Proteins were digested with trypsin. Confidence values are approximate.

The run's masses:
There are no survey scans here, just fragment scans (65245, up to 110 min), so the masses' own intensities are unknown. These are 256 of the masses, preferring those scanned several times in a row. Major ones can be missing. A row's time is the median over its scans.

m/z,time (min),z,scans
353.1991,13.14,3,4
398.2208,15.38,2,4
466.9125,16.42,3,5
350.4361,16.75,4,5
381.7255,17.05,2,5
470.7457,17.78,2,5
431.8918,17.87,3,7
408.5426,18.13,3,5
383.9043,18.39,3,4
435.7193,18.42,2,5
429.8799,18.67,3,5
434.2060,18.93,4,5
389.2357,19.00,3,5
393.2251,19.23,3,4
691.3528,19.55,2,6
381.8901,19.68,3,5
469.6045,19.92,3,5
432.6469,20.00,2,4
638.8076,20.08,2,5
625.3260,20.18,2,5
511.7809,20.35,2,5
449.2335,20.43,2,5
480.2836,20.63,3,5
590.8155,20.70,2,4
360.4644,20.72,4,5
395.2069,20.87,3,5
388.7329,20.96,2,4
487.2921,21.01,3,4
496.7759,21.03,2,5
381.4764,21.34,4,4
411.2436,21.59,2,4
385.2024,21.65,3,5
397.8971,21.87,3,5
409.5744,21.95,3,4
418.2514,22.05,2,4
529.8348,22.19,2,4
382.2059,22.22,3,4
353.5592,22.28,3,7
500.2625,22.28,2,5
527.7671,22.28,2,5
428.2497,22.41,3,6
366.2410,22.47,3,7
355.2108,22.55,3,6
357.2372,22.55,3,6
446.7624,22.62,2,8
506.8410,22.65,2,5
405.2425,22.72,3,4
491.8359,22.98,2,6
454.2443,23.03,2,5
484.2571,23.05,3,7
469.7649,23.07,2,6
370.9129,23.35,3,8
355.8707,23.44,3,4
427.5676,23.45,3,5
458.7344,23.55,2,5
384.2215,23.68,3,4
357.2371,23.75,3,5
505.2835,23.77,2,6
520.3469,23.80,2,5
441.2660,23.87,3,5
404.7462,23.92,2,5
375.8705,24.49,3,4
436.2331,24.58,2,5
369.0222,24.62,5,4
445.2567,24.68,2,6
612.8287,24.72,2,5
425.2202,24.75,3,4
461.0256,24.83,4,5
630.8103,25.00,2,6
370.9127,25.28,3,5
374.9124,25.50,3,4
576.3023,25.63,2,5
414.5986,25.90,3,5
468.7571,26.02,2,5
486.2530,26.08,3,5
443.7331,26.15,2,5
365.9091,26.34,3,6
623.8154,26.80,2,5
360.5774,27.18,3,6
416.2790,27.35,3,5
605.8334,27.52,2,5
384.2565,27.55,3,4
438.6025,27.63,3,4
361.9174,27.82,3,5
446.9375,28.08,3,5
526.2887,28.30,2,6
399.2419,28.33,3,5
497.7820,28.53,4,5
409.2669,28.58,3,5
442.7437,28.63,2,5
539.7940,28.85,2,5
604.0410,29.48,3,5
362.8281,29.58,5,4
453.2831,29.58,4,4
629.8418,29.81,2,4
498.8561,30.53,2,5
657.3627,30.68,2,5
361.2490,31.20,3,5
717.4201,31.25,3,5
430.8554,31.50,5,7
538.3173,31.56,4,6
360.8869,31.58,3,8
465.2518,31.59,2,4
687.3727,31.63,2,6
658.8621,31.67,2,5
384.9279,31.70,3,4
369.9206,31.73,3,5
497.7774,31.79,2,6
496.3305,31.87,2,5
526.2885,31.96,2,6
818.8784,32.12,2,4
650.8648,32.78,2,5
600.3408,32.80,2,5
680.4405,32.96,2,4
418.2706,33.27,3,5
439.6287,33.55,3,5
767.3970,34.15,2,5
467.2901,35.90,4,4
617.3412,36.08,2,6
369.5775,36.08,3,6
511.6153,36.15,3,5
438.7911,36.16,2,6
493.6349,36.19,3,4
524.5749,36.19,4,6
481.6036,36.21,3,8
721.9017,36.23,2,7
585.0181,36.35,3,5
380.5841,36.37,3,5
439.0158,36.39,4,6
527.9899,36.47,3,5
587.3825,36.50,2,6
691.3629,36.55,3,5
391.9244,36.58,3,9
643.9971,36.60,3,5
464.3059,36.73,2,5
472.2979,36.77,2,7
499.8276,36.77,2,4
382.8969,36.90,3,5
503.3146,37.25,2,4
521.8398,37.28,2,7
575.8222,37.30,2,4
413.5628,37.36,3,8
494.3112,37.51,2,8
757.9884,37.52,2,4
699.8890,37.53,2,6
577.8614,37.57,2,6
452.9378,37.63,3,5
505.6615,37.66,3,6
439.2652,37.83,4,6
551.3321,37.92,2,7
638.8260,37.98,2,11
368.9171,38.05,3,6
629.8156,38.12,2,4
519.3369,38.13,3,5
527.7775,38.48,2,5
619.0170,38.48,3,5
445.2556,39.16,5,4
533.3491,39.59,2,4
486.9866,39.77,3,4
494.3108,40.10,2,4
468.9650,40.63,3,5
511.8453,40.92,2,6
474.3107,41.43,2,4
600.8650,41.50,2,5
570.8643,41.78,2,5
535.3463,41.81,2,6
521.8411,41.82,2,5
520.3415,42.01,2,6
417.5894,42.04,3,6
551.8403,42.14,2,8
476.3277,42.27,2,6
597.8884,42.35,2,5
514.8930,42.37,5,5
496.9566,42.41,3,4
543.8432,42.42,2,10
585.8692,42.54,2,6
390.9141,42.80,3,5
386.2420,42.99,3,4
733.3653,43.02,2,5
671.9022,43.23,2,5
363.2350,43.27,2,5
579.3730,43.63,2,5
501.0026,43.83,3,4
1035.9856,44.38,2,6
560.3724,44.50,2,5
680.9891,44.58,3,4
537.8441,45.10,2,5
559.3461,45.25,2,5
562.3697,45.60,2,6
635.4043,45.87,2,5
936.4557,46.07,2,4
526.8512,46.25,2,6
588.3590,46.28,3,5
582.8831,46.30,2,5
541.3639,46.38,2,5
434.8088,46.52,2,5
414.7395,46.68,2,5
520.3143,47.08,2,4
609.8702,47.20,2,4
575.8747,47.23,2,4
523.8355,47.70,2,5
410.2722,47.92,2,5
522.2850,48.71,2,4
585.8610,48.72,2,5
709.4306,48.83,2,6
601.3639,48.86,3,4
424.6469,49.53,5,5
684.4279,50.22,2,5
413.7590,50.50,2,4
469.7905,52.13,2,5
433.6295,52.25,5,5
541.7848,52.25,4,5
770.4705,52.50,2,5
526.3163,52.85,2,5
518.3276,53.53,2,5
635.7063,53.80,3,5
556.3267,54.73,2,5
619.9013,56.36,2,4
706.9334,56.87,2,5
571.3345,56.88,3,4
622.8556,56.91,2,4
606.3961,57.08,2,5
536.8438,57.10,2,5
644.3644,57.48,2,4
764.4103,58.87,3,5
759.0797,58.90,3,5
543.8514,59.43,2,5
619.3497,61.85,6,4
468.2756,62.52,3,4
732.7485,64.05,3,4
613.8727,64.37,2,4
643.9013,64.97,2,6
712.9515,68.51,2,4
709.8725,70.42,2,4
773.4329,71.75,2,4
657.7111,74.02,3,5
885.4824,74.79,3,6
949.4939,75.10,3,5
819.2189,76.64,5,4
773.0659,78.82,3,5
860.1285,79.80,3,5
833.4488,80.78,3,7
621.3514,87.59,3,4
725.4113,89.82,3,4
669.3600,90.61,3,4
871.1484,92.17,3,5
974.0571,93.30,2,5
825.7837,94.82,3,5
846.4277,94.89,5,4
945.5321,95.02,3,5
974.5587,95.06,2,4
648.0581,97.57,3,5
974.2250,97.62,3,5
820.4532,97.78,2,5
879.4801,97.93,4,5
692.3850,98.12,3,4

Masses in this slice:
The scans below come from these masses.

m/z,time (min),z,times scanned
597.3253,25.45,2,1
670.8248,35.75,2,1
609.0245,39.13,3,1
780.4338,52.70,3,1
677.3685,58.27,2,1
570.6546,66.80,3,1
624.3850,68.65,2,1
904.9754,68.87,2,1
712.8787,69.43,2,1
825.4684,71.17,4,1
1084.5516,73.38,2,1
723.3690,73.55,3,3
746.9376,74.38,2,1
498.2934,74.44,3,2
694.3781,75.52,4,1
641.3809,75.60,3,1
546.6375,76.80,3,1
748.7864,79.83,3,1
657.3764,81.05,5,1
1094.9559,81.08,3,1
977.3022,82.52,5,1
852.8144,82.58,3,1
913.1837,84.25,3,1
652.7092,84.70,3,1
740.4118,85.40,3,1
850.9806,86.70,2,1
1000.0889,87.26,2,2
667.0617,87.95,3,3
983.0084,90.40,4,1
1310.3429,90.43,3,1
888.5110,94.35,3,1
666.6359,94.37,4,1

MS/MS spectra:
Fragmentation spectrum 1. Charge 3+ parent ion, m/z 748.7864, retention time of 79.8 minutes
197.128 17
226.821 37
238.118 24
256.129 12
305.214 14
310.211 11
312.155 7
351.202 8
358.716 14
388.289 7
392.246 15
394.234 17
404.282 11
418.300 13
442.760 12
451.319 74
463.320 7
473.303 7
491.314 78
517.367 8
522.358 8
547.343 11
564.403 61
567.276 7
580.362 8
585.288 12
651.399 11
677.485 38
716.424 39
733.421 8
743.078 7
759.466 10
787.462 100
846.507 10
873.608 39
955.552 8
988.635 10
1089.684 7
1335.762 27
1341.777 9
Matches: {"[TMTpro]-SVPQAPASLTDPVILK[TMTpro]": "99%"}
Interpreted peaks: 197.128 -> int. VP | 238.118 -> int. PAS-H2O | 256.129 -> int. PAS | 305.214 -> cleaved tag | 310.211 -> int. PVI | 312.155 -> int. DPV | 392.246 -> b1+ | 451.319 -> y1+ | 463.320 -> a2+ | 473.303 -> b2-H2O+ | 491.314 -> b2+ | 564.403 -> y2+ | 585.288 -> int. PASLTD | 677.485 -> y3+ | 716.424 -> b4+ | 759.466 -> a5+ | 787.462 -> b5+ | 873.608 -> y5+ | 955.552 -> b7+ | 988.635 -> y6+ | 1089.684 -> y7+

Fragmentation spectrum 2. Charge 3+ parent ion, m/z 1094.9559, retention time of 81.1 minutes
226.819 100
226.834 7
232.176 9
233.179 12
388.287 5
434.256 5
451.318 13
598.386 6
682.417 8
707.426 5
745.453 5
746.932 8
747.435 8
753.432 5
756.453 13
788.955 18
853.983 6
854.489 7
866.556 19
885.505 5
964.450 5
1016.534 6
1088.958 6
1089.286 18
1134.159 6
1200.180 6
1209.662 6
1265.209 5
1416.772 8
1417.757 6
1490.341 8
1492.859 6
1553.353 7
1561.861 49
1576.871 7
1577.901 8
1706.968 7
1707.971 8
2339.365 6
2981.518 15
Matches: {"[TMTpro]-EK[TMTpro]PTWLEVDAGK[TMTpro]MEGTFK[TMTpro]": "99%"}
Interpreted peaks: 434.256 -> b1+ | 451.318 -> y1+ | 598.386 -> y2+ | 682.417 -> b6++ | 746.932 -> b7++ | 747.435 -> b7++ isotope | 753.432 -> y8++ | 756.453 -> y4+ | 788.955 -> y9++ | 853.983 -> b9++ | 854.489 -> b9++ isotope | 866.556 -> b2+ | 885.505 -> y5+ | 1016.534 -> y6+ | 1088.958 -> prec-H2O+++ | 1089.286 -> prec-NH3+++ | 1134.159 -> b12++ | 1416.772 -> b17++ | 1492.859 -> b7+ | 1706.968 -> b9+ | 1707.971 -> b9+ isotope

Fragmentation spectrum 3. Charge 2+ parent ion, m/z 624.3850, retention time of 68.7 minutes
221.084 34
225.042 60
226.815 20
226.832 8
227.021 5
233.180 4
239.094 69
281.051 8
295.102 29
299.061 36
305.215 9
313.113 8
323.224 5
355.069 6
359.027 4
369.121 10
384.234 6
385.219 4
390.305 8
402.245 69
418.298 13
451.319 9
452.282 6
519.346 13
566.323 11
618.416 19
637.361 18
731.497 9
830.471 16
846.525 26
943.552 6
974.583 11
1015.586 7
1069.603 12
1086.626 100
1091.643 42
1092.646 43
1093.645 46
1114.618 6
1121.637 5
Matches: {"[TMTpro]-LTVLDQVR": "99%"}
Interpreted peaks: 305.215 -> cleaved tag | 384.234 -> y3-H2O+ | 385.219 -> y3-NH3+ | 390.305 -> a1+ | 402.245 -> y3+ | 418.298 -> b1+ | 519.346 -> b2+ | 618.416 -> b3+ | 731.497 -> b4+ | 830.471 -> y7+ | 846.525 -> b5+ | 974.583 -> b6+

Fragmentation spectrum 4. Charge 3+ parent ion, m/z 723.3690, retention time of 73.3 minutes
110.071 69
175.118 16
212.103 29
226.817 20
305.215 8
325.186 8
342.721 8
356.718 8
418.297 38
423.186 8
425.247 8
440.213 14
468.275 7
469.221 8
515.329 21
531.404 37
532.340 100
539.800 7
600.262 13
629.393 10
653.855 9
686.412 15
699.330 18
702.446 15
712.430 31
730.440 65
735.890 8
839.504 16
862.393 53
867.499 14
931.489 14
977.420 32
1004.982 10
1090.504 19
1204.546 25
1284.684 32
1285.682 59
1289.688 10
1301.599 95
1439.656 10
Matches: {"[TMTpro]-LNPTHPNIDYVMYMR": "99%"}
Interpreted peaks: 110.071 -> immonium H | 175.118 -> y1+ | 212.103 -> int. NP | 305.215 -> cleaved tag | 325.186 -> int. PNI | 418.297 -> b1+ | 423.186 -> y6-NH3++ | 425.247 -> b5-H2O++ | 440.213 -> int. PNID | 469.221 -> y3+ | 532.340 -> b2+ | 539.800 -> b7++ | 600.262 -> y4+ | 629.393 -> b3+ | 653.855 -> b9++ | 699.330 -> y5+ | 702.446 -> a4+ | 712.430 -> b4-H2O+ | 730.440 -> b4+ | 839.504 -> a5+ | 862.393 -> y6+ | 867.499 -> b5+ | 977.420 -> y7+ | 1090.504 -> y8+ | 1204.546 -> y9+ | 1289.688 -> b9-NH3+ | 1301.599 -> y10+

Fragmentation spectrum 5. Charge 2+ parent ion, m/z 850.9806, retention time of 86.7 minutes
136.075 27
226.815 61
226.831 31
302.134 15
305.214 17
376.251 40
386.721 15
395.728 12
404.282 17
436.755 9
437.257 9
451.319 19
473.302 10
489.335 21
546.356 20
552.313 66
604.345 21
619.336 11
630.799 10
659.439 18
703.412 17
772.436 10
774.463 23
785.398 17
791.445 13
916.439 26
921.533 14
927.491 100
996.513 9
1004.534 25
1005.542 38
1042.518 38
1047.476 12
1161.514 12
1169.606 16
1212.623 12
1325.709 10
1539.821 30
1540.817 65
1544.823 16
Matches: {"[TMTpro]-AIGIN[Deamidated]FIDTYIR": "99%"}
Interpreted peaks: 136.075 -> immonium Y | 305.214 -> cleaved tag | 376.251 -> b1+ | 489.335 -> b2+ | 546.356 -> b3+ | 552.313 -> y4+ | 659.439 -> b4+ | 774.463 -> b5+ | 921.533 -> b6+ | 927.491 -> y7+ | 1042.518 -> y8+ | 1212.623 -> y10+ | 1325.709 -> y11+

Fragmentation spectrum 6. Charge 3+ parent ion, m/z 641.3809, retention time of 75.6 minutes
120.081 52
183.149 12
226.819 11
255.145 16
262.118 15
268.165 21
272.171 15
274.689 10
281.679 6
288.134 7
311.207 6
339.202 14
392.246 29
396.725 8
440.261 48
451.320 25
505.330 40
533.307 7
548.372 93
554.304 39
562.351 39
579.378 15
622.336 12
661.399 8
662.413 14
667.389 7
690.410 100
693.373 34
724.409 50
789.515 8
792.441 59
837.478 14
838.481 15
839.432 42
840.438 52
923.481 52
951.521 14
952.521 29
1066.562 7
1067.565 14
Matches: {"[TMTpro]-STEAVMPIGALPK[TMTpro]": "99%"}
Interpreted peaks: 268.165 -> int. PIG | 274.689 -> y2++ | 339.202 -> int. PIGA | 392.246 -> b1+ | 451.320 -> y1+ | 548.372 -> y2+ | 622.336 -> b3+ | 693.373 -> b4+ | 789.515 -> y5+ | 792.441 -> b5+ | 923.481 -> b6+

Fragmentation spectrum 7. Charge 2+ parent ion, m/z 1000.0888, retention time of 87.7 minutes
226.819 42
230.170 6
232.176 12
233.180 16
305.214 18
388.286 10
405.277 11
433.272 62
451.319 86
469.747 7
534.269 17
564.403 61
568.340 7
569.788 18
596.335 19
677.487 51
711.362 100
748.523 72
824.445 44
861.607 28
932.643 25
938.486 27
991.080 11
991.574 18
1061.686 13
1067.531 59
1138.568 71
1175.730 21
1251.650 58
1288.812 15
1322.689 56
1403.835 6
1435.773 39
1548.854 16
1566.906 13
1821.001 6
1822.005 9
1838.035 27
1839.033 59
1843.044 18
Matches: {"[TMTpro]-QYDINEAIALLK[TMTpro]": "99%"}
Interpreted peaks: 305.214 -> cleaved tag | 405.277 -> a1+ | 433.272 -> b1+ | 451.319 -> y1+ | 564.403 -> y2+ | 568.340 -> a2+ | 596.335 -> b2+ | 677.487 -> y3+ | 711.362 -> b3+ | 748.523 -> y4+ | 824.445 -> b4+ | 861.607 -> y5+ | 932.643 -> y6+ | 938.486 -> b5+ | 991.080 -> prec-H2O++ | 991.574 -> prec-NH3++ | 1061.686 -> y7+ | 1067.531 -> b6+ | 1138.568 -> b7+ | 1175.730 -> y8+ | 1251.650 -> b8+ | 1288.812 -> y9+ | 1322.689 -> b9+ | 1403.835 -> y10+ | 1435.773 -> b10+ | 1548.854 -> b11+ | 1566.906 -> y11+

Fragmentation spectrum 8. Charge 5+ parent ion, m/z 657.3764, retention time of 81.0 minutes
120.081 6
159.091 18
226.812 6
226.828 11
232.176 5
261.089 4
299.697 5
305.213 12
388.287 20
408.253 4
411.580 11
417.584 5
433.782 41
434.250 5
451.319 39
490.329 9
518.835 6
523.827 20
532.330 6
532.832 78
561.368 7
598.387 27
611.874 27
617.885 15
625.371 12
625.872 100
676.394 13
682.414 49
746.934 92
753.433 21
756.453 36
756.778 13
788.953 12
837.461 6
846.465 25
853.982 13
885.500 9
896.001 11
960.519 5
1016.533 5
The same neutral mass as scan 2, in a different charge state and at about the same time. Shared peaks include scan 2's b9++, y1+, y2+, y4+, y5+, y6+, y8++ and y9++.
Matches: {"[TMTpro]-EK[TMTpro]PTWLEVDAGK[TMTpro]MEGTFK[TMTpro]": "99%"}
Interpreted peaks: 120.081 -> immonium F | 159.091 -> immonium W | 261.089 -> int. ME | 299.697 -> y2++ | 305.213 -> cleaved tag | 433.782 -> b2++ | 451.319 -> y1+ | 490.329 -> int. GK[TMTpro] | 523.827 -> b4-H2O++ | 532.832 -> b4++ | 561.368 -> int. AGK[TMTpro] | 598.387 -> y2+ | 625.872 -> b5++ | 676.394 -> int. DAGK[TMTpro] | 682.414 -> b6++ | 746.934 -> b7++ | 753.433 -> y8++ | 756.453 -> y4+ | 788.953 -> y9++ | 837.461 -> y10-H2O++ | 846.465 -> y10++ | 853.982 -> b9++ | 885.500 -> y5+ | 896.001 -> y11++ | 960.519 -> y12++ | 1016.533 -> y6+

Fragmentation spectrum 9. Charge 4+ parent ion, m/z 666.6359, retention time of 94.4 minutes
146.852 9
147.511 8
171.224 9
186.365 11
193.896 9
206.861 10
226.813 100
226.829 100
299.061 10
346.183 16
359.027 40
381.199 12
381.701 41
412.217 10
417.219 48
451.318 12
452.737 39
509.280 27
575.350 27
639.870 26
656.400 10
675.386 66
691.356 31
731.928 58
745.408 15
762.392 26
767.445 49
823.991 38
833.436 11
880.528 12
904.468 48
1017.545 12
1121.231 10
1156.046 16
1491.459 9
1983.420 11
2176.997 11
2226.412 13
Matches: {"[TMTpro]-AEGQ[Deamidated]AAAILAIAEASAEALRK[TMTpro]": "95%"}
Interpreted peaks: 451.318 -> y1+ | 575.350 -> y8++ | 639.870 -> y9++ | 675.386 -> y10++ | 691.356 -> b4+ | 731.928 -> y11++ | 762.392 -> b5+ | 767.445 -> y12++ | 823.991 -> y13++ | 833.436 -> b6+ | 880.528 -> y14++ | 904.468 -> b7+ | 1017.545 -> b8+

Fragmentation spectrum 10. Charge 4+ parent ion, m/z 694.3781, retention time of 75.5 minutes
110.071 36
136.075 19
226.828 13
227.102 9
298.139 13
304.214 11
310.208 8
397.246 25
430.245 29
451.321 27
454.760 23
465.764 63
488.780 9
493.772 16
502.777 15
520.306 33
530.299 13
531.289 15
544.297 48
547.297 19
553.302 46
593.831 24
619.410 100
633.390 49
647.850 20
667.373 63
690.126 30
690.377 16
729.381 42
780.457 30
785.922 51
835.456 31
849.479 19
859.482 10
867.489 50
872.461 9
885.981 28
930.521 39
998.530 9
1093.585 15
Matches: {"[TMTpro]-SGAFISHTVLYTLGDDADRK[TMTpro]": "99%"}
Interpreted peaks: 110.071 -> immonium H | 136.075 -> immonium Y | 304.214 -> y2++ | 397.246 -> y4++ | 451.321 -> y1+ | 454.760 -> y5++ | 493.772 -> b7-H2O++ | 502.777 -> b7++ | 520.306 -> b3+ | 544.297 -> b8-H2O++ | 553.302 -> b8++ | 593.831 -> b9-H2O++ | 647.850 -> y9++ | 667.373 -> b4+ | 690.126 -> prec-NH3++++ | 690.377 -> prec-NH3++++ isotope | 729.381 -> y10++ | 780.457 -> b5+ | 785.922 -> y11++ | 835.456 -> y12++ | 849.479 -> b6-H2O+ | 867.489 -> b6+ | 885.981 -> y13++
Further peaks fit a co-eluting peptide: [TMTpro]-ASGLPEAYVASLPAK[TMTpro], charge 3, m/z 694.74; its peaks: 619.410 -> y3+ | 633.390 -> b4+ | 859.482 -> b6+ | 930.521 -> b7+ | 1093.585 -> b8+

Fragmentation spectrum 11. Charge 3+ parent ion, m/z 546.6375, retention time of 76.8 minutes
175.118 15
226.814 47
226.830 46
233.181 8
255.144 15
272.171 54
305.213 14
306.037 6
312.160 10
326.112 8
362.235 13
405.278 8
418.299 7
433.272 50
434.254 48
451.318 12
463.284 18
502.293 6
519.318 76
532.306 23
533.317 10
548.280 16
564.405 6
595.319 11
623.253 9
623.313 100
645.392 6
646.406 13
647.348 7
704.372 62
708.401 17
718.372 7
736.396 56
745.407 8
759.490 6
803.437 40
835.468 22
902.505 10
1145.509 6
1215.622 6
Matches: {"[TMTpro]-SAC[Carbamidomethyl]IVVGVFEPR": "99%"}
Interpreted peaks: 175.118 -> y1+ | 255.144 -> y2-NH3+ | 272.171 -> y2+ | 305.213 -> cleaved tag | 463.284 -> b2+ | 548.280 -> y4+ | 595.319 -> a3+ | 623.313 -> b3+ | 647.348 -> y5+ | 704.372 -> y6+ | 708.401 -> a4+ | 736.396 -> b4+ | 803.437 -> y7+ | 835.468 -> b5+ | 902.505 -> y8+

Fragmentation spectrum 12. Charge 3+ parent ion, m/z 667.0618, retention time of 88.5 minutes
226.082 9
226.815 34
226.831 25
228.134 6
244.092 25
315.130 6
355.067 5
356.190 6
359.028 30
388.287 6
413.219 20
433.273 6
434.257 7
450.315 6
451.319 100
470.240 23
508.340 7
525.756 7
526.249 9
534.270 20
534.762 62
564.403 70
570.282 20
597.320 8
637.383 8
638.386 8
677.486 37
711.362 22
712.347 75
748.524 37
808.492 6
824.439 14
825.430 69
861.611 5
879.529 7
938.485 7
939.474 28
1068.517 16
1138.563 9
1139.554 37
The same neutral mass as scan 7, in a different charge state. The peaks in common include scan 7's b4+, b5+, b7+, y1+, y2+, y3+, y4+ and y5+.
Matches: {"[TMTpro]-QYDINEAIALLK[TMTpro]": "99%"}
Interpreted peaks: 315.130 -> int. NEA | 433.273 -> b1+ | 451.319 -> y1+ | 564.403 -> y2+ | 677.486 -> y3+ | 711.362 -> b3+ | 748.524 -> y4+ | 824.439 -> b4+ | 861.611 -> y5+ | 938.485 -> b5+ | 1138.563 -> b7+

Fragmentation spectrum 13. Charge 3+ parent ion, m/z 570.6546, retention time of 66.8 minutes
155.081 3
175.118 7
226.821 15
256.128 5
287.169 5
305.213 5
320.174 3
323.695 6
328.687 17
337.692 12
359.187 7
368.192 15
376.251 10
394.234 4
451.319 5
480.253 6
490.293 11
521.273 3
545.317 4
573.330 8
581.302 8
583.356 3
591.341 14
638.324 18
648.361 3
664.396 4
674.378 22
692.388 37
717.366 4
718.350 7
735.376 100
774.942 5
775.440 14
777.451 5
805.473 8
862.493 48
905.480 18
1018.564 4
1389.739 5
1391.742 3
Matches: {"[TMTpro]-ANTTIGIPGTFSAR": "99%"}
Interpreted peaks: 155.081 -> int. PG | 175.118 -> y1+ | 256.128 -> int. PGT | 305.213 -> cleaved tag | 359.187 -> y7-H2O++ | 368.192 -> y7++ | 376.251 -> b1+ | 480.253 -> y4+ | 490.293 -> b2+ | 573.330 -> b3-H2O+ | 581.302 -> y5+ | 591.341 -> b3+ | 638.324 -> y6+ | 664.396 -> a4+ | 674.378 -> b4-H2O+ | 692.388 -> b4+ | 717.366 -> y7-H2O+ | 718.350 -> y7-NH3+ | 735.376 -> y7+ | 805.473 -> b5+ | 862.493 -> b6+ | 905.480 -> y9+ | 1018.564 -> y10+

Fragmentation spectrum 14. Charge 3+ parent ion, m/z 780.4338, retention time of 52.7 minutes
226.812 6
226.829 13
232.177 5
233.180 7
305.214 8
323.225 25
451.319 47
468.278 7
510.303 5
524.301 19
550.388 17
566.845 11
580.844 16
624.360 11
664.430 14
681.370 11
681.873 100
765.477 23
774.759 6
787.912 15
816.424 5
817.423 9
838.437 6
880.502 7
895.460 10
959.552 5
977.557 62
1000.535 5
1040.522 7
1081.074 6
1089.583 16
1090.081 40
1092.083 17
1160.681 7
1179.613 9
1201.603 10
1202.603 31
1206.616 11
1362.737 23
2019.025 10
Matches: no reliable match

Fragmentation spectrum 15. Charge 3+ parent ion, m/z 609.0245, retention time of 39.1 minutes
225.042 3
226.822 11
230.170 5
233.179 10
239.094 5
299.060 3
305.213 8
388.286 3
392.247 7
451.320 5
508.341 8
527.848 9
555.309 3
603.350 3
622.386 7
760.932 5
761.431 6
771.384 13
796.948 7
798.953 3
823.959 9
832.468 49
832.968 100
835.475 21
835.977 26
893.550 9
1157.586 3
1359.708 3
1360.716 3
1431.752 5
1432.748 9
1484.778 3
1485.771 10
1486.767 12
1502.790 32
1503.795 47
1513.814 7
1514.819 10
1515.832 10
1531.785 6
Matches: {"[TMTpro]-SYTDK[TMTpro]NGK[TMTpro]": "90%"}
Interpreted peaks: 305.213 -> cleaved tag | 392.247 -> b1+ | 451.320 -> y1+ | 508.341 -> y2+ | 527.848 -> y4++ | 555.309 -> b2+ | 603.350 -> prec-NH3+++ | 622.386 -> y3+ | 771.384 -> b4+

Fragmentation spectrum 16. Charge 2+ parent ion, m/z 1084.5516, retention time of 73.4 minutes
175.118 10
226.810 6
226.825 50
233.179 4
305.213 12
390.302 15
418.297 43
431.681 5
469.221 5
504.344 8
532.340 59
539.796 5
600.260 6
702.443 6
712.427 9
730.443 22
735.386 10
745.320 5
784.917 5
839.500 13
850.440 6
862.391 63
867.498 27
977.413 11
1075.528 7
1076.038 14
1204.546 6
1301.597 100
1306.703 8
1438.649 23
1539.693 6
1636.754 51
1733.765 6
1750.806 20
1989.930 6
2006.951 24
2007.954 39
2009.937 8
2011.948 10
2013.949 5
Same neutral mass as scan 4, at another charge and at about the same time. The peaks in common include that scan's b7++, y1+, y3+, y4+, y6+, y7+, y9+ and y10+.
Matches: {"[TMTpro]-LNPTHPNIDYVMYMR": "99%"}
Interpreted peaks: 175.118 -> y1+ | 305.213 -> cleaved tag | 390.302 -> a1+ | 418.297 -> b1+ | 469.221 -> y3+ | 504.344 -> a2+ | 532.340 -> b2+ | 539.796 -> b7++ | 600.260 -> y4+ | 702.443 -> a4+ | 712.427 -> b4-H2O+ | 730.443 -> b4+ | 735.386 -> b10++ | 784.917 -> b11++ | 839.500 -> a5+ | 850.440 -> b12++ | 862.391 -> y6+ | 867.498 -> b5+ | 977.413 -> y7+ | 1076.038 -> prec-NH3++ | 1204.546 -> y9+ | 1301.597 -> y10+ | 1306.703 -> b9+ | 1438.649 -> y11+ | 1539.693 -> y12+ | 1636.754 -> y13+ | 1733.765 -> y14-NH3+ | 1750.806 -> y14+

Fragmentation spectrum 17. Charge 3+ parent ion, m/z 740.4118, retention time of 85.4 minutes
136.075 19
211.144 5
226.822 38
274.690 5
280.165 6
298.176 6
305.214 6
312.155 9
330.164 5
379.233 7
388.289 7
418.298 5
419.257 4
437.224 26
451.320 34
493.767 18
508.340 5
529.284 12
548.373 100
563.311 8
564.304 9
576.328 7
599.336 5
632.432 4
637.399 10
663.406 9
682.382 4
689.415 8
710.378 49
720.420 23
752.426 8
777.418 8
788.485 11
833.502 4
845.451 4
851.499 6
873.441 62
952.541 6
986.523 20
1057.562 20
Matches: {"[TMTpro]-NGSFYIALDTLGDPK[TMTpro]": "99%"}
Interpreted peaks: 136.075 -> immonium Y | 274.690 -> y2++ | 305.214 -> cleaved tag | 312.155 -> int. LDT-H2O | 330.164 -> int. LDT | 419.257 -> b1+ | 451.320 -> y1+ | 548.373 -> y2+ | 563.311 -> b3+ | 682.382 -> a4+ | 710.378 -> b4+ | 720.420 -> y4+ | 833.502 -> y5+ | 845.451 -> a5+ | 873.441 -> b5+ | 986.523 -> b6+ | 1057.562 -> b7+

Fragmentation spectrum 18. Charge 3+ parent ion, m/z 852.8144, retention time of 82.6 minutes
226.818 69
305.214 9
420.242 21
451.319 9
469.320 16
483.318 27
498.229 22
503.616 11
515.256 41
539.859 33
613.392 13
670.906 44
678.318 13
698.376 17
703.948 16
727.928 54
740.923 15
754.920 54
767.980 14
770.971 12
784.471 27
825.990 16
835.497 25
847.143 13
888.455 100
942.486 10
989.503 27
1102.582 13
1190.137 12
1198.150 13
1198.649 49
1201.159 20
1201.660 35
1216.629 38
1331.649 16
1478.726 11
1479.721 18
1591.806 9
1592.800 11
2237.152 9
Matches: {"[TMTpro]-DK[TMTpro]ILFDNLTPLYPNER": "99%"}
Interpreted peaks: 305.214 -> cleaved tag | 420.242 -> b1+ | 483.318 -> b3++ | 498.229 -> y4-NH3+ | 515.256 -> y4+ | 539.859 -> b4++ | 613.392 -> b5++ | 670.906 -> b6++ | 678.318 -> y5+ | 727.928 -> b7++ | 784.471 -> b8++ | 825.990 -> b9-H2O++ | 847.143 -> prec-NH3+++ | 888.455 -> y7+ | 989.503 -> y8+ | 1102.582 -> y9+ | 1216.629 -> y10+ | 1331.649 -> y11+ | 1478.726 -> y12+ | 1479.721 -> y12+ isotope | 1591.806 -> y13+ | 1592.800 -> y13+ isotope

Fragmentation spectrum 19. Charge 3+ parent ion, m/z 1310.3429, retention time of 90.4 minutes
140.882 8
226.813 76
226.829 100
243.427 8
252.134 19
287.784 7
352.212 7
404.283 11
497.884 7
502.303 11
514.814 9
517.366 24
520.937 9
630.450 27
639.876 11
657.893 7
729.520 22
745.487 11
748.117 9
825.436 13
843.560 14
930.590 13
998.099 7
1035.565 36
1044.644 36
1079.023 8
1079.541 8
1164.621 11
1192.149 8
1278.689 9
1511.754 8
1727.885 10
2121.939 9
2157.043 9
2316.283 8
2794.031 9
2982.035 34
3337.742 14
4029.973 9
Matches: {"[TMTpro]-VILVNSNPATIMTDPEMADATYIEPIHWEVVR": "90%"}
Interpreted peaks: 404.283 -> b1+ | 502.303 -> y4+ | 517.366 -> b2+ | 630.450 -> b3+ | 729.520 -> b4+ | 825.436 -> y6+ | 843.560 -> b5+ | 930.590 -> b6+ | 1035.565 -> y8+ | 1044.644 -> b7+ | 1164.621 -> y9+ | 1727.885 -> y14+

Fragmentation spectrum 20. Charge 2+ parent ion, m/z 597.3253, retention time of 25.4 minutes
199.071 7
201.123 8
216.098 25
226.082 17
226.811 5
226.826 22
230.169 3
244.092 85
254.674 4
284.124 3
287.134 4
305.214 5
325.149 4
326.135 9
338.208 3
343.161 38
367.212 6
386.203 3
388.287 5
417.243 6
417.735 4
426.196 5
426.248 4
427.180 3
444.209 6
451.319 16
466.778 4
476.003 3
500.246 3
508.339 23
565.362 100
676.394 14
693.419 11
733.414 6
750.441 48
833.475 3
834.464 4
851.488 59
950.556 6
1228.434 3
Matches: {"NEVTGQGGK[TMTpro]": "99%"}
Interpreted peaks: 201.123 -> int. VT | 216.098 -> a2+ | 226.082 -> b2-H2O+ | 244.092 -> b2+ | 287.134 -> int. TGQ | 305.214 -> cleaved tag | 325.149 -> b3-H2O+ | 326.135 -> b3-NH3+ | 343.161 -> b3+ | 367.212 -> y5-NH3++ | 386.203 -> int. VTGQ | 417.243 -> y6-H2O++ | 417.735 -> y6-NH3++ | 426.196 -> b4-H2O+ | 426.248 -> y6++ | 427.180 -> b4-NH3+ | 444.209 -> b4+ | 451.319 -> y1+ | 466.778 -> y7-H2O++ | 508.339 -> y2+ | 565.362 -> y3+ | 676.394 -> y4-NH3+ | 693.419 -> y4+ | 733.414 -> y5-NH3+ | 750.441 -> y5+ | 833.475 -> y6-H2O+ | 834.464 -> y6-NH3+ | 851.488 -> y6+ | 950.556 -> y7+

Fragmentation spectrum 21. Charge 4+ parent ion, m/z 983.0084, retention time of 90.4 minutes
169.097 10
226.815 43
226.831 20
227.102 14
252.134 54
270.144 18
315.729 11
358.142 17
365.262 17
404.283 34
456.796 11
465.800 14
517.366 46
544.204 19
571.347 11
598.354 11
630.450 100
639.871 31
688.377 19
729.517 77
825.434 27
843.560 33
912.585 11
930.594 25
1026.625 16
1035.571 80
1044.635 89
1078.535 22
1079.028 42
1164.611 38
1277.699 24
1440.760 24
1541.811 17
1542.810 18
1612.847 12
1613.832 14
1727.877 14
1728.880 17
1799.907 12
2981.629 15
The same neutral mass as scan 19, in a different charge state and at about the same time. The peaks in common include scan 19's b4+, b5+, b6+, b7+, y6+, y8+, y9+ and y14+.
Matches: {"[TMTpro]-VILVNSNPATIMTDPEMADATYIEPIHWEVVR": "99%"}
Interpreted peaks: 169.097 -> int. PA | 227.102 -> int. PE | 252.134 -> int. PAT-H2O | 270.144 -> int. PAT | 358.142 -> int. PEM | 404.283 -> b1+ | 517.366 -> b2+ | 544.204 -> int. PEMAD | 630.450 -> b3+ | 688.377 -> y5+ | 729.517 -> b4+ | 825.434 -> y6+ | 843.560 -> b5+ | 912.585 -> b6-H2O+ | 930.594 -> b6+ | 1026.625 -> b7-H2O+ | 1035.571 -> y8+ | 1044.635 -> b7+ | 1078.535 -> y18++ | 1079.028 -> y18++ isotope | 1164.611 -> y9+ | 1277.699 -> y10+ | 1440.760 -> y11+ | 1541.811 -> y12+ | 1542.810 -> y12+ isotope | 1612.847 -> y13+ | 1727.877 -> y14+ | 1728.880 -> y14+ isotope

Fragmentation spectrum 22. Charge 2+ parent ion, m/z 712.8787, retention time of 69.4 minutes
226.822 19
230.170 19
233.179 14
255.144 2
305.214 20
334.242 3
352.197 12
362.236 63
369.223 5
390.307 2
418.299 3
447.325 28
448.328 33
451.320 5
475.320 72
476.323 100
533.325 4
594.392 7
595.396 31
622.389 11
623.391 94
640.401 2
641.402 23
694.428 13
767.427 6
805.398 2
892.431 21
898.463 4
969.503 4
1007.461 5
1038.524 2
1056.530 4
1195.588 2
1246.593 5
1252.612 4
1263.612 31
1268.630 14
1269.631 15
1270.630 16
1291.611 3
Matches: {"[TMTpro]-LDSFMASPPR": "90%"}
Interpreted peaks: 255.144 -> y2-NH3+ | 305.214 -> cleaved tag | 352.197 -> y3-NH3+ | 369.223 -> y3+ | 390.307 -> a1+ | 418.299 -> b1+ | 533.325 -> b2+ | 767.427 -> b4+ | 805.398 -> y7+ | 892.431 -> y8+ | 898.463 -> b5+ | 969.503 -> b6+ | 1007.461 -> y9+ | 1038.524 -> b7-H2O+ | 1056.530 -> b7+

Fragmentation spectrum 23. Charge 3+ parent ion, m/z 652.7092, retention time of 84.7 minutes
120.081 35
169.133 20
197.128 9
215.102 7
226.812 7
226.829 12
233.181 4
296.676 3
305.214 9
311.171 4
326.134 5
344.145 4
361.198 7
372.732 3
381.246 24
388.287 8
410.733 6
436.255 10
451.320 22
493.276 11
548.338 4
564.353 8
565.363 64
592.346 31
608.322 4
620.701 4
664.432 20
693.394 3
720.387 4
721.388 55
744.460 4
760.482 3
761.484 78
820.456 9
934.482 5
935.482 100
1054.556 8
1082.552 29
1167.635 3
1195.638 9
Matches: {"[TMTpro]-MGVEVDFLPVNK[TMTpro]": "99%"}
Interpreted peaks: 120.081 -> immonium F | 169.133 -> int. PV-CO | 197.128 -> int. PV | 215.102 -> int. VD | 305.214 -> cleaved tag | 311.171 -> int. PVN | 326.134 -> int. EVD-H2O | 344.145 -> int. EVD | 372.732 -> y4-NH3++ | 381.246 -> y4++ | 436.255 -> b1+ | 451.320 -> y1+ | 493.276 -> b2+ | 548.338 -> y2-NH3+ | 564.353 -> a3+ | 565.363 -> y2+ | 592.346 -> b3+ | 664.432 -> y3+ | 693.394 -> a4+ | 721.388 -> b4+ | 744.460 -> y4-NH3+ | 761.484 -> y4+ | 820.456 -> b5+ | 935.482 -> b6+ | 1054.556 -> a7+ | 1082.552 -> b7+ | 1167.635 -> a8+ | 1195.638 -> b8+

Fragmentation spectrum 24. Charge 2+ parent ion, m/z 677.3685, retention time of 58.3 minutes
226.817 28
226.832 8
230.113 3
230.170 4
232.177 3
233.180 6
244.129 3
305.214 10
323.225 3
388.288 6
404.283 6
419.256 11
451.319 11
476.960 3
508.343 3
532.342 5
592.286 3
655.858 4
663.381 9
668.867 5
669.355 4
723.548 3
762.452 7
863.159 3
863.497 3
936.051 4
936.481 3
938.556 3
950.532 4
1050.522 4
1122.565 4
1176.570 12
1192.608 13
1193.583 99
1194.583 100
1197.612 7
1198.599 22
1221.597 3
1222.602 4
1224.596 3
Matches: {"[TMTpro]-NLMVTQMGR": "90%"}
Interpreted peaks: 305.214 -> cleaved tag | 419.256 -> b1+ | 532.342 -> b2+ | 592.286 -> y5+ | 663.381 -> b3+ | 762.452 -> b4+ | 863.497 -> b5+

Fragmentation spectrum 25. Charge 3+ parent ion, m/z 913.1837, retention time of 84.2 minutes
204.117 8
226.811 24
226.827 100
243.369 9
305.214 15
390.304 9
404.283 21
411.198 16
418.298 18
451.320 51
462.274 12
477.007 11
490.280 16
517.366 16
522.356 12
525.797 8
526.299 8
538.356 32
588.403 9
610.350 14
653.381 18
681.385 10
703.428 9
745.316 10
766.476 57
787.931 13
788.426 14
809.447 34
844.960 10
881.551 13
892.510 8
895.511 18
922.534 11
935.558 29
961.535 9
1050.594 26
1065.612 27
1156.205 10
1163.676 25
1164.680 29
Matches: {"[TMTpro]-TGFAQIGALPANQVGLELDSK[TMTpro]": "99%"}
Interpreted peaks: 305.214 -> cleaved tag | 411.198 -> int. PANQ | 451.320 -> y1+ | 538.356 -> y2+ | 610.350 -> b3+ | 653.381 -> y3+ | 681.385 -> b4+ | 787.931 -> y12++ | 788.426 -> y12++ isotope | 809.447 -> b5+ | 895.511 -> y5+ | 922.534 -> b6+ | 961.535 -> b7-H2O+ | 1050.594 -> b8+ | 1065.612 -> y7+ | 1163.676 -> b9+ | 1164.680 -> y8+

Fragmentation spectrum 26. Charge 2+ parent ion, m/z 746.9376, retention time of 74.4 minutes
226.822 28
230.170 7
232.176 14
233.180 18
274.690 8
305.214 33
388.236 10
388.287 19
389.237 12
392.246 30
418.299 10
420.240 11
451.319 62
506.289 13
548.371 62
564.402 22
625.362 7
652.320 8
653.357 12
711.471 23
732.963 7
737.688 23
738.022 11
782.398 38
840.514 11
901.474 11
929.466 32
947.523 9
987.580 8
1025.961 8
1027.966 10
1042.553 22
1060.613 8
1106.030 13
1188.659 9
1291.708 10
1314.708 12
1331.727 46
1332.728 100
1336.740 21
Matches: {"[TMTpro]-SNFEFLK[TMTpro]": "99%"}
Interpreted peaks: 305.214 -> cleaved tag | 392.246 -> b1+ | 451.319 -> y1+ | 506.289 -> b2+ | 564.402 -> y2+ | 625.362 -> a3+ | 653.357 -> b3+ | 711.471 -> y3+ | 782.398 -> b4+ | 840.514 -> y4+ | 901.474 -> a5+ | 929.466 -> b5+ | 987.580 -> y5+ | 1042.553 -> b6+

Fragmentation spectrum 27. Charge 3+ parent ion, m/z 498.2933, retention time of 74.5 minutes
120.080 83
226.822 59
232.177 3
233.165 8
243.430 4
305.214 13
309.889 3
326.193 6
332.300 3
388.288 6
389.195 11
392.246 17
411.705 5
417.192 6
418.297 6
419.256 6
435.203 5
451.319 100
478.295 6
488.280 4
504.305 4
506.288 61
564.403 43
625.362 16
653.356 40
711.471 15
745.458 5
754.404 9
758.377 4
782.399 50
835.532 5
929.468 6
Same neutral mass as scan 26, in a different charge state and at about the same time. Shared peaks include that scan's b1+, b2+, b3+, b4+, b5+, y1+, y2+ and y3+.
Matches: {"[TMTpro]-SNFEFLK[TMTpro]": "99%"}
Interpreted peaks: 120.080 -> immonium F | 305.214 -> cleaved tag | 392.246 -> b1+ | 451.319 -> y1+ | 478.295 -> a2+ | 488.280 -> b2-H2O+ | 506.288 -> b2+ | 564.403 -> y2+ | 625.362 -> a3+ | 653.356 -> b3+ | 711.471 -> y3+ | 754.404 -> a4+ | 782.399 -> b4+ | 929.468 -> b5+

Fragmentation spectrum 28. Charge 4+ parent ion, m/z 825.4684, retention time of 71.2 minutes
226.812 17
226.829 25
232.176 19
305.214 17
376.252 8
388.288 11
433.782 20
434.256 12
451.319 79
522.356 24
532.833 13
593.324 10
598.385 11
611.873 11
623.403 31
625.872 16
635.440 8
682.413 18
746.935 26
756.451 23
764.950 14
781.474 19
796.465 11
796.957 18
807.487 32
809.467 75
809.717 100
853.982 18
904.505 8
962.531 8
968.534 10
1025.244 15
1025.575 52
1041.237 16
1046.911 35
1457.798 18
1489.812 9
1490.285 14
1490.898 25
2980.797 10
Relative to scan 2, this peptide measures about 16.00 Da heavier. The peaks in common include scan 2's b1+, b6++, b7++, b9++, y1+, y2+ and y4+. Moved by the same mass, divided by the ion's charge: scan 2's y9++ to 796.957.
Matches: {"[TMTpro]-EK[TMTpro]PTWLEVDAGK[TMTpro]M[Oxidation]EGTFK[TMTpro]": "99%"}
Interpreted peaks: 305.214 -> cleaved tag | 433.782 -> b2++ | 434.256 -> b1+ | 451.319 -> y1+ | 532.833 -> b4++ | 598.385 -> y2+ | 625.872 -> b5++ | 682.413 -> b6++ | 746.935 -> b7++ | 756.451 -> y4+ | 764.950 -> y9-CH4SO++ | 796.465 -> b8++ | 796.957 -> y9++ | 809.467 -> prec-CH4SO++++ | 809.717 -> prec-CH4SO++++ isotope | 853.982 -> b9++ | 968.534 -> y6-CH4SO+

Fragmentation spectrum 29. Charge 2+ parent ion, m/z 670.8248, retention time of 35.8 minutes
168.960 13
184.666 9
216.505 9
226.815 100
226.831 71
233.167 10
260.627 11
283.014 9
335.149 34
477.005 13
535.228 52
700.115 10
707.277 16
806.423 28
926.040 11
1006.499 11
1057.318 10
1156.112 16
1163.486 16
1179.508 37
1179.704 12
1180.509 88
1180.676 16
Matches: {"[TMTpro]-SLEGDAEC[Carbamidomethyl]R": "90%"}
Interpreted peaks: 335.149 -> y2+ | 535.228 -> y4+ | 707.277 -> y6+ | 806.423 -> b5+ | 1006.499 -> b7+

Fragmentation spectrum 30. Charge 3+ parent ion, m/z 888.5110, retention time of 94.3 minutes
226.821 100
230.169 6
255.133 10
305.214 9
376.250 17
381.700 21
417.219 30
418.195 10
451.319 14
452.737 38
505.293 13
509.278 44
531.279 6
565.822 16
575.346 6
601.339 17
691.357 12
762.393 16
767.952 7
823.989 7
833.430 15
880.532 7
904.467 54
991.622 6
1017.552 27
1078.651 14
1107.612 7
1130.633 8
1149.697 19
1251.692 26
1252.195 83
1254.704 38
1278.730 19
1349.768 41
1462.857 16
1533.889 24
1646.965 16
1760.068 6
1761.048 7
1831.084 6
The same neutral mass as scan 9, at another charge and at about the same time. Shared peaks include scan 9's b5+, b6+, b7+, b8+, y1+, y8++, y13++ and y14++.
Matches: {"[TMTpro]-AEGQ[Deamidated]AAAILAIAEASAEALRK[TMTpro]": "95%"}
Interpreted peaks: 305.214 -> cleaved tag | 376.250 -> b1+ | 451.319 -> y1+ | 505.293 -> b2+ | 575.346 -> y8++ | 691.357 -> b4+ | 762.393 -> b5+ | 823.989 -> y13++ | 833.430 -> b6+ | 880.532 -> y14++ | 904.467 -> b7+ | 991.622 -> y6+ | 1017.552 -> b8+ | 1078.651 -> y7+ | 1130.633 -> b9+ | 1149.697 -> y8+ | 1278.730 -> y9+ | 1349.768 -> y10+ | 1462.857 -> y11+ | 1533.889 -> y12+ | 1646.965 -> y13+ | 1760.068 -> y14+ | 1831.084 -> y15+

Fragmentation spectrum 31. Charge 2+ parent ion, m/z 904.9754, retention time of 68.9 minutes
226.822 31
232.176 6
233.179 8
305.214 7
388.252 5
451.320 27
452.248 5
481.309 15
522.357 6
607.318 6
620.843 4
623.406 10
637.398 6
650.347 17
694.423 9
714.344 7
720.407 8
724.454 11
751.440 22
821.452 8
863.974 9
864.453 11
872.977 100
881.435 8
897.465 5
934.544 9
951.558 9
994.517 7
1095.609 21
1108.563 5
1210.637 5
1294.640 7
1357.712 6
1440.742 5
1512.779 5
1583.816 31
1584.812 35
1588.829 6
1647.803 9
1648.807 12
Matches: {"[TMTpro]-M[Oxidation]FDGSSIGGWK[TMTpro]": "99%"}
Interpreted peaks: 305.214 -> cleaved tag | 451.320 -> y1+ | 452.248 -> b1+ | 637.398 -> y2+ | 650.347 -> b3-CH4SO+ | 694.423 -> y3+ | 714.344 -> b3+ | 751.440 -> y4+ | 872.977 -> prec-CH4SO++ | 881.435 -> b6-CH4SO+ | 951.558 -> y6+ | 994.517 -> b7-CH4SO+ | 1095.609 -> y8+ | 1108.563 -> b9-CH4SO+ | 1210.637 -> y9+ | 1294.640 -> b10-CH4SO+ | 1357.712 -> y10+

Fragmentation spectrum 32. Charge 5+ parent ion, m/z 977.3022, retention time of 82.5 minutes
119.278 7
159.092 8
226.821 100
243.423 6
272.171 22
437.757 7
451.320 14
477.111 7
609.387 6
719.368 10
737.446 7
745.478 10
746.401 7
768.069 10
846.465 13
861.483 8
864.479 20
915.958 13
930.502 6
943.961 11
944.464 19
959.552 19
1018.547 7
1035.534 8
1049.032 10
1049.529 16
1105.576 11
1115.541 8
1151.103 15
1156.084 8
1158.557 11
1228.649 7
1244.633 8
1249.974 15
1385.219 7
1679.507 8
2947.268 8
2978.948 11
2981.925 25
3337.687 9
Matches: {"[TMTpro]-YVDRN[Deamidated]GNVVDYQTGPIIWGEPGTNGQHAFYQLIHQGTK[TMTpro]": "70%", "[TMTpro]-YVDRNGN[Deamidated]VVDYQTGPIIWGEPGTNGQHAFYQLIHQGTK[TMTpro]": "10%"}
Positional isomers that this scan does not fully resolve.
Interpreted peaks (best match): 159.092 -> immonium W | 437.757 -> y5++ | 451.320 -> y1+ | 609.387 -> y3+ | 719.368 -> b10++ | 737.446 -> y4+ | 943.961 -> b14++ | 944.464 -> b14++ isotope | 1018.547 -> y25+++ | 1049.032 -> b16++ | 1049.529 -> b16++ isotope | 1105.576 -> b17++ | 1115.541 -> b28+++ | 1151.103 -> y18++ | 1385.219 -> y22-NH3++

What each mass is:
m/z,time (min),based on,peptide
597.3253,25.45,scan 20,NEVTGQGGK[TMTpro]
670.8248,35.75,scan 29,[TMTpro]-SLEGDAEC[Carbamidomethyl]R
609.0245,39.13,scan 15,[TMTpro]-SYTDK[TMTpro]NGK[TMTpro]
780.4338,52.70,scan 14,no label
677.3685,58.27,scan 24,[TMTpro]-NLMVTQMGR
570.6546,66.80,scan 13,[TMTpro]-ANTTIGIPGTFSAR
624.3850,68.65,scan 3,[TMTpro]-LTVLDQVR
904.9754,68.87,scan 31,[TMTpro]-M[Oxidation]FDGSSIGGWK[TMTpro]
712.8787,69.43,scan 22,[TMTpro]-LDSFMASPPR
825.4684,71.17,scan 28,[TMTpro]-EK[TMTpro]PTWLEVDAGK[TMTpro]M[Oxidation]EGTFK[TMTpro]
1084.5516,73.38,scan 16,[TMTpro]-LNPTHPNIDYVMYMR
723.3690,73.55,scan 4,[TMTpro]-LNPTHPNIDYVMYMR
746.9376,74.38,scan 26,[TMTpro]-SNFEFLK[TMTpro]
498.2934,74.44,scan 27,[TMTpro]-SNFEFLK[TMTpro]
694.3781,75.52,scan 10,[TMTpro]-SGAFISHTVLYTLGDDADRK[TMTpro]
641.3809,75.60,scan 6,[TMTpro]-STEAVMPIGALPK[TMTpro]
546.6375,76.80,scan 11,[TMTpro]-SAC[Carbamidomethyl]IVVGVFEPR
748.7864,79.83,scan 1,[TMTpro]-SVPQAPASLTDPVILK[TMTpro]
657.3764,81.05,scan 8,[TMTpro]-EK[TMTpro]PTWLEVDAGK[TMTpro]MEGTFK[TMTpro]
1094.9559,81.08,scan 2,[TMTpro]-EK[TMTpro]PTWLEVDAGK[TMTpro]MEGTFK[TMTpro]
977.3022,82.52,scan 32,[TMTpro]-YVDRN[Deamidated]GNVVDYQTGPIIWGEPGTNGQHAFYQLIHQGTK[TMTpro] (uncertain)
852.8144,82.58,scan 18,[TMTpro]-DK[TMTpro]ILFDNLTPLYPNER
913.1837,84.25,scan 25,[TMTpro]-TGFAQIGALPANQVGLELDSK[TMTpro]
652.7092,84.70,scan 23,[TMTpro]-MGVEVDFLPVNK[TMTpro]
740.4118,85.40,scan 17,[TMTpro]-NGSFYIALDTLGDPK[TMTpro]
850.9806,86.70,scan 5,[TMTpro]-AIGIN[Deamidated]FIDTYIR
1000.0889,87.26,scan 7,[TMTpro]-QYDINEAIALLK[TMTpro]
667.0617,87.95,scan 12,[TMTpro]-QYDINEAIALLK[TMTpro]
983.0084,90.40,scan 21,[TMTpro]-VILVNSNPATIMTDPEMADATYIEPIHWEVVR
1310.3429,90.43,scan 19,[TMTpro]-VILVNSNPATIMTDPEMADATYIEPIHWEVVR
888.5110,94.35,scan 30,[TMTpro]-AEGQ[Deamidated]AAAILAIAEASAEALRK[TMTpro]
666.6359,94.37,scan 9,[TMTpro]-AEGQ[Deamidated]AAAILAIAEASAEALRK[TMTpro]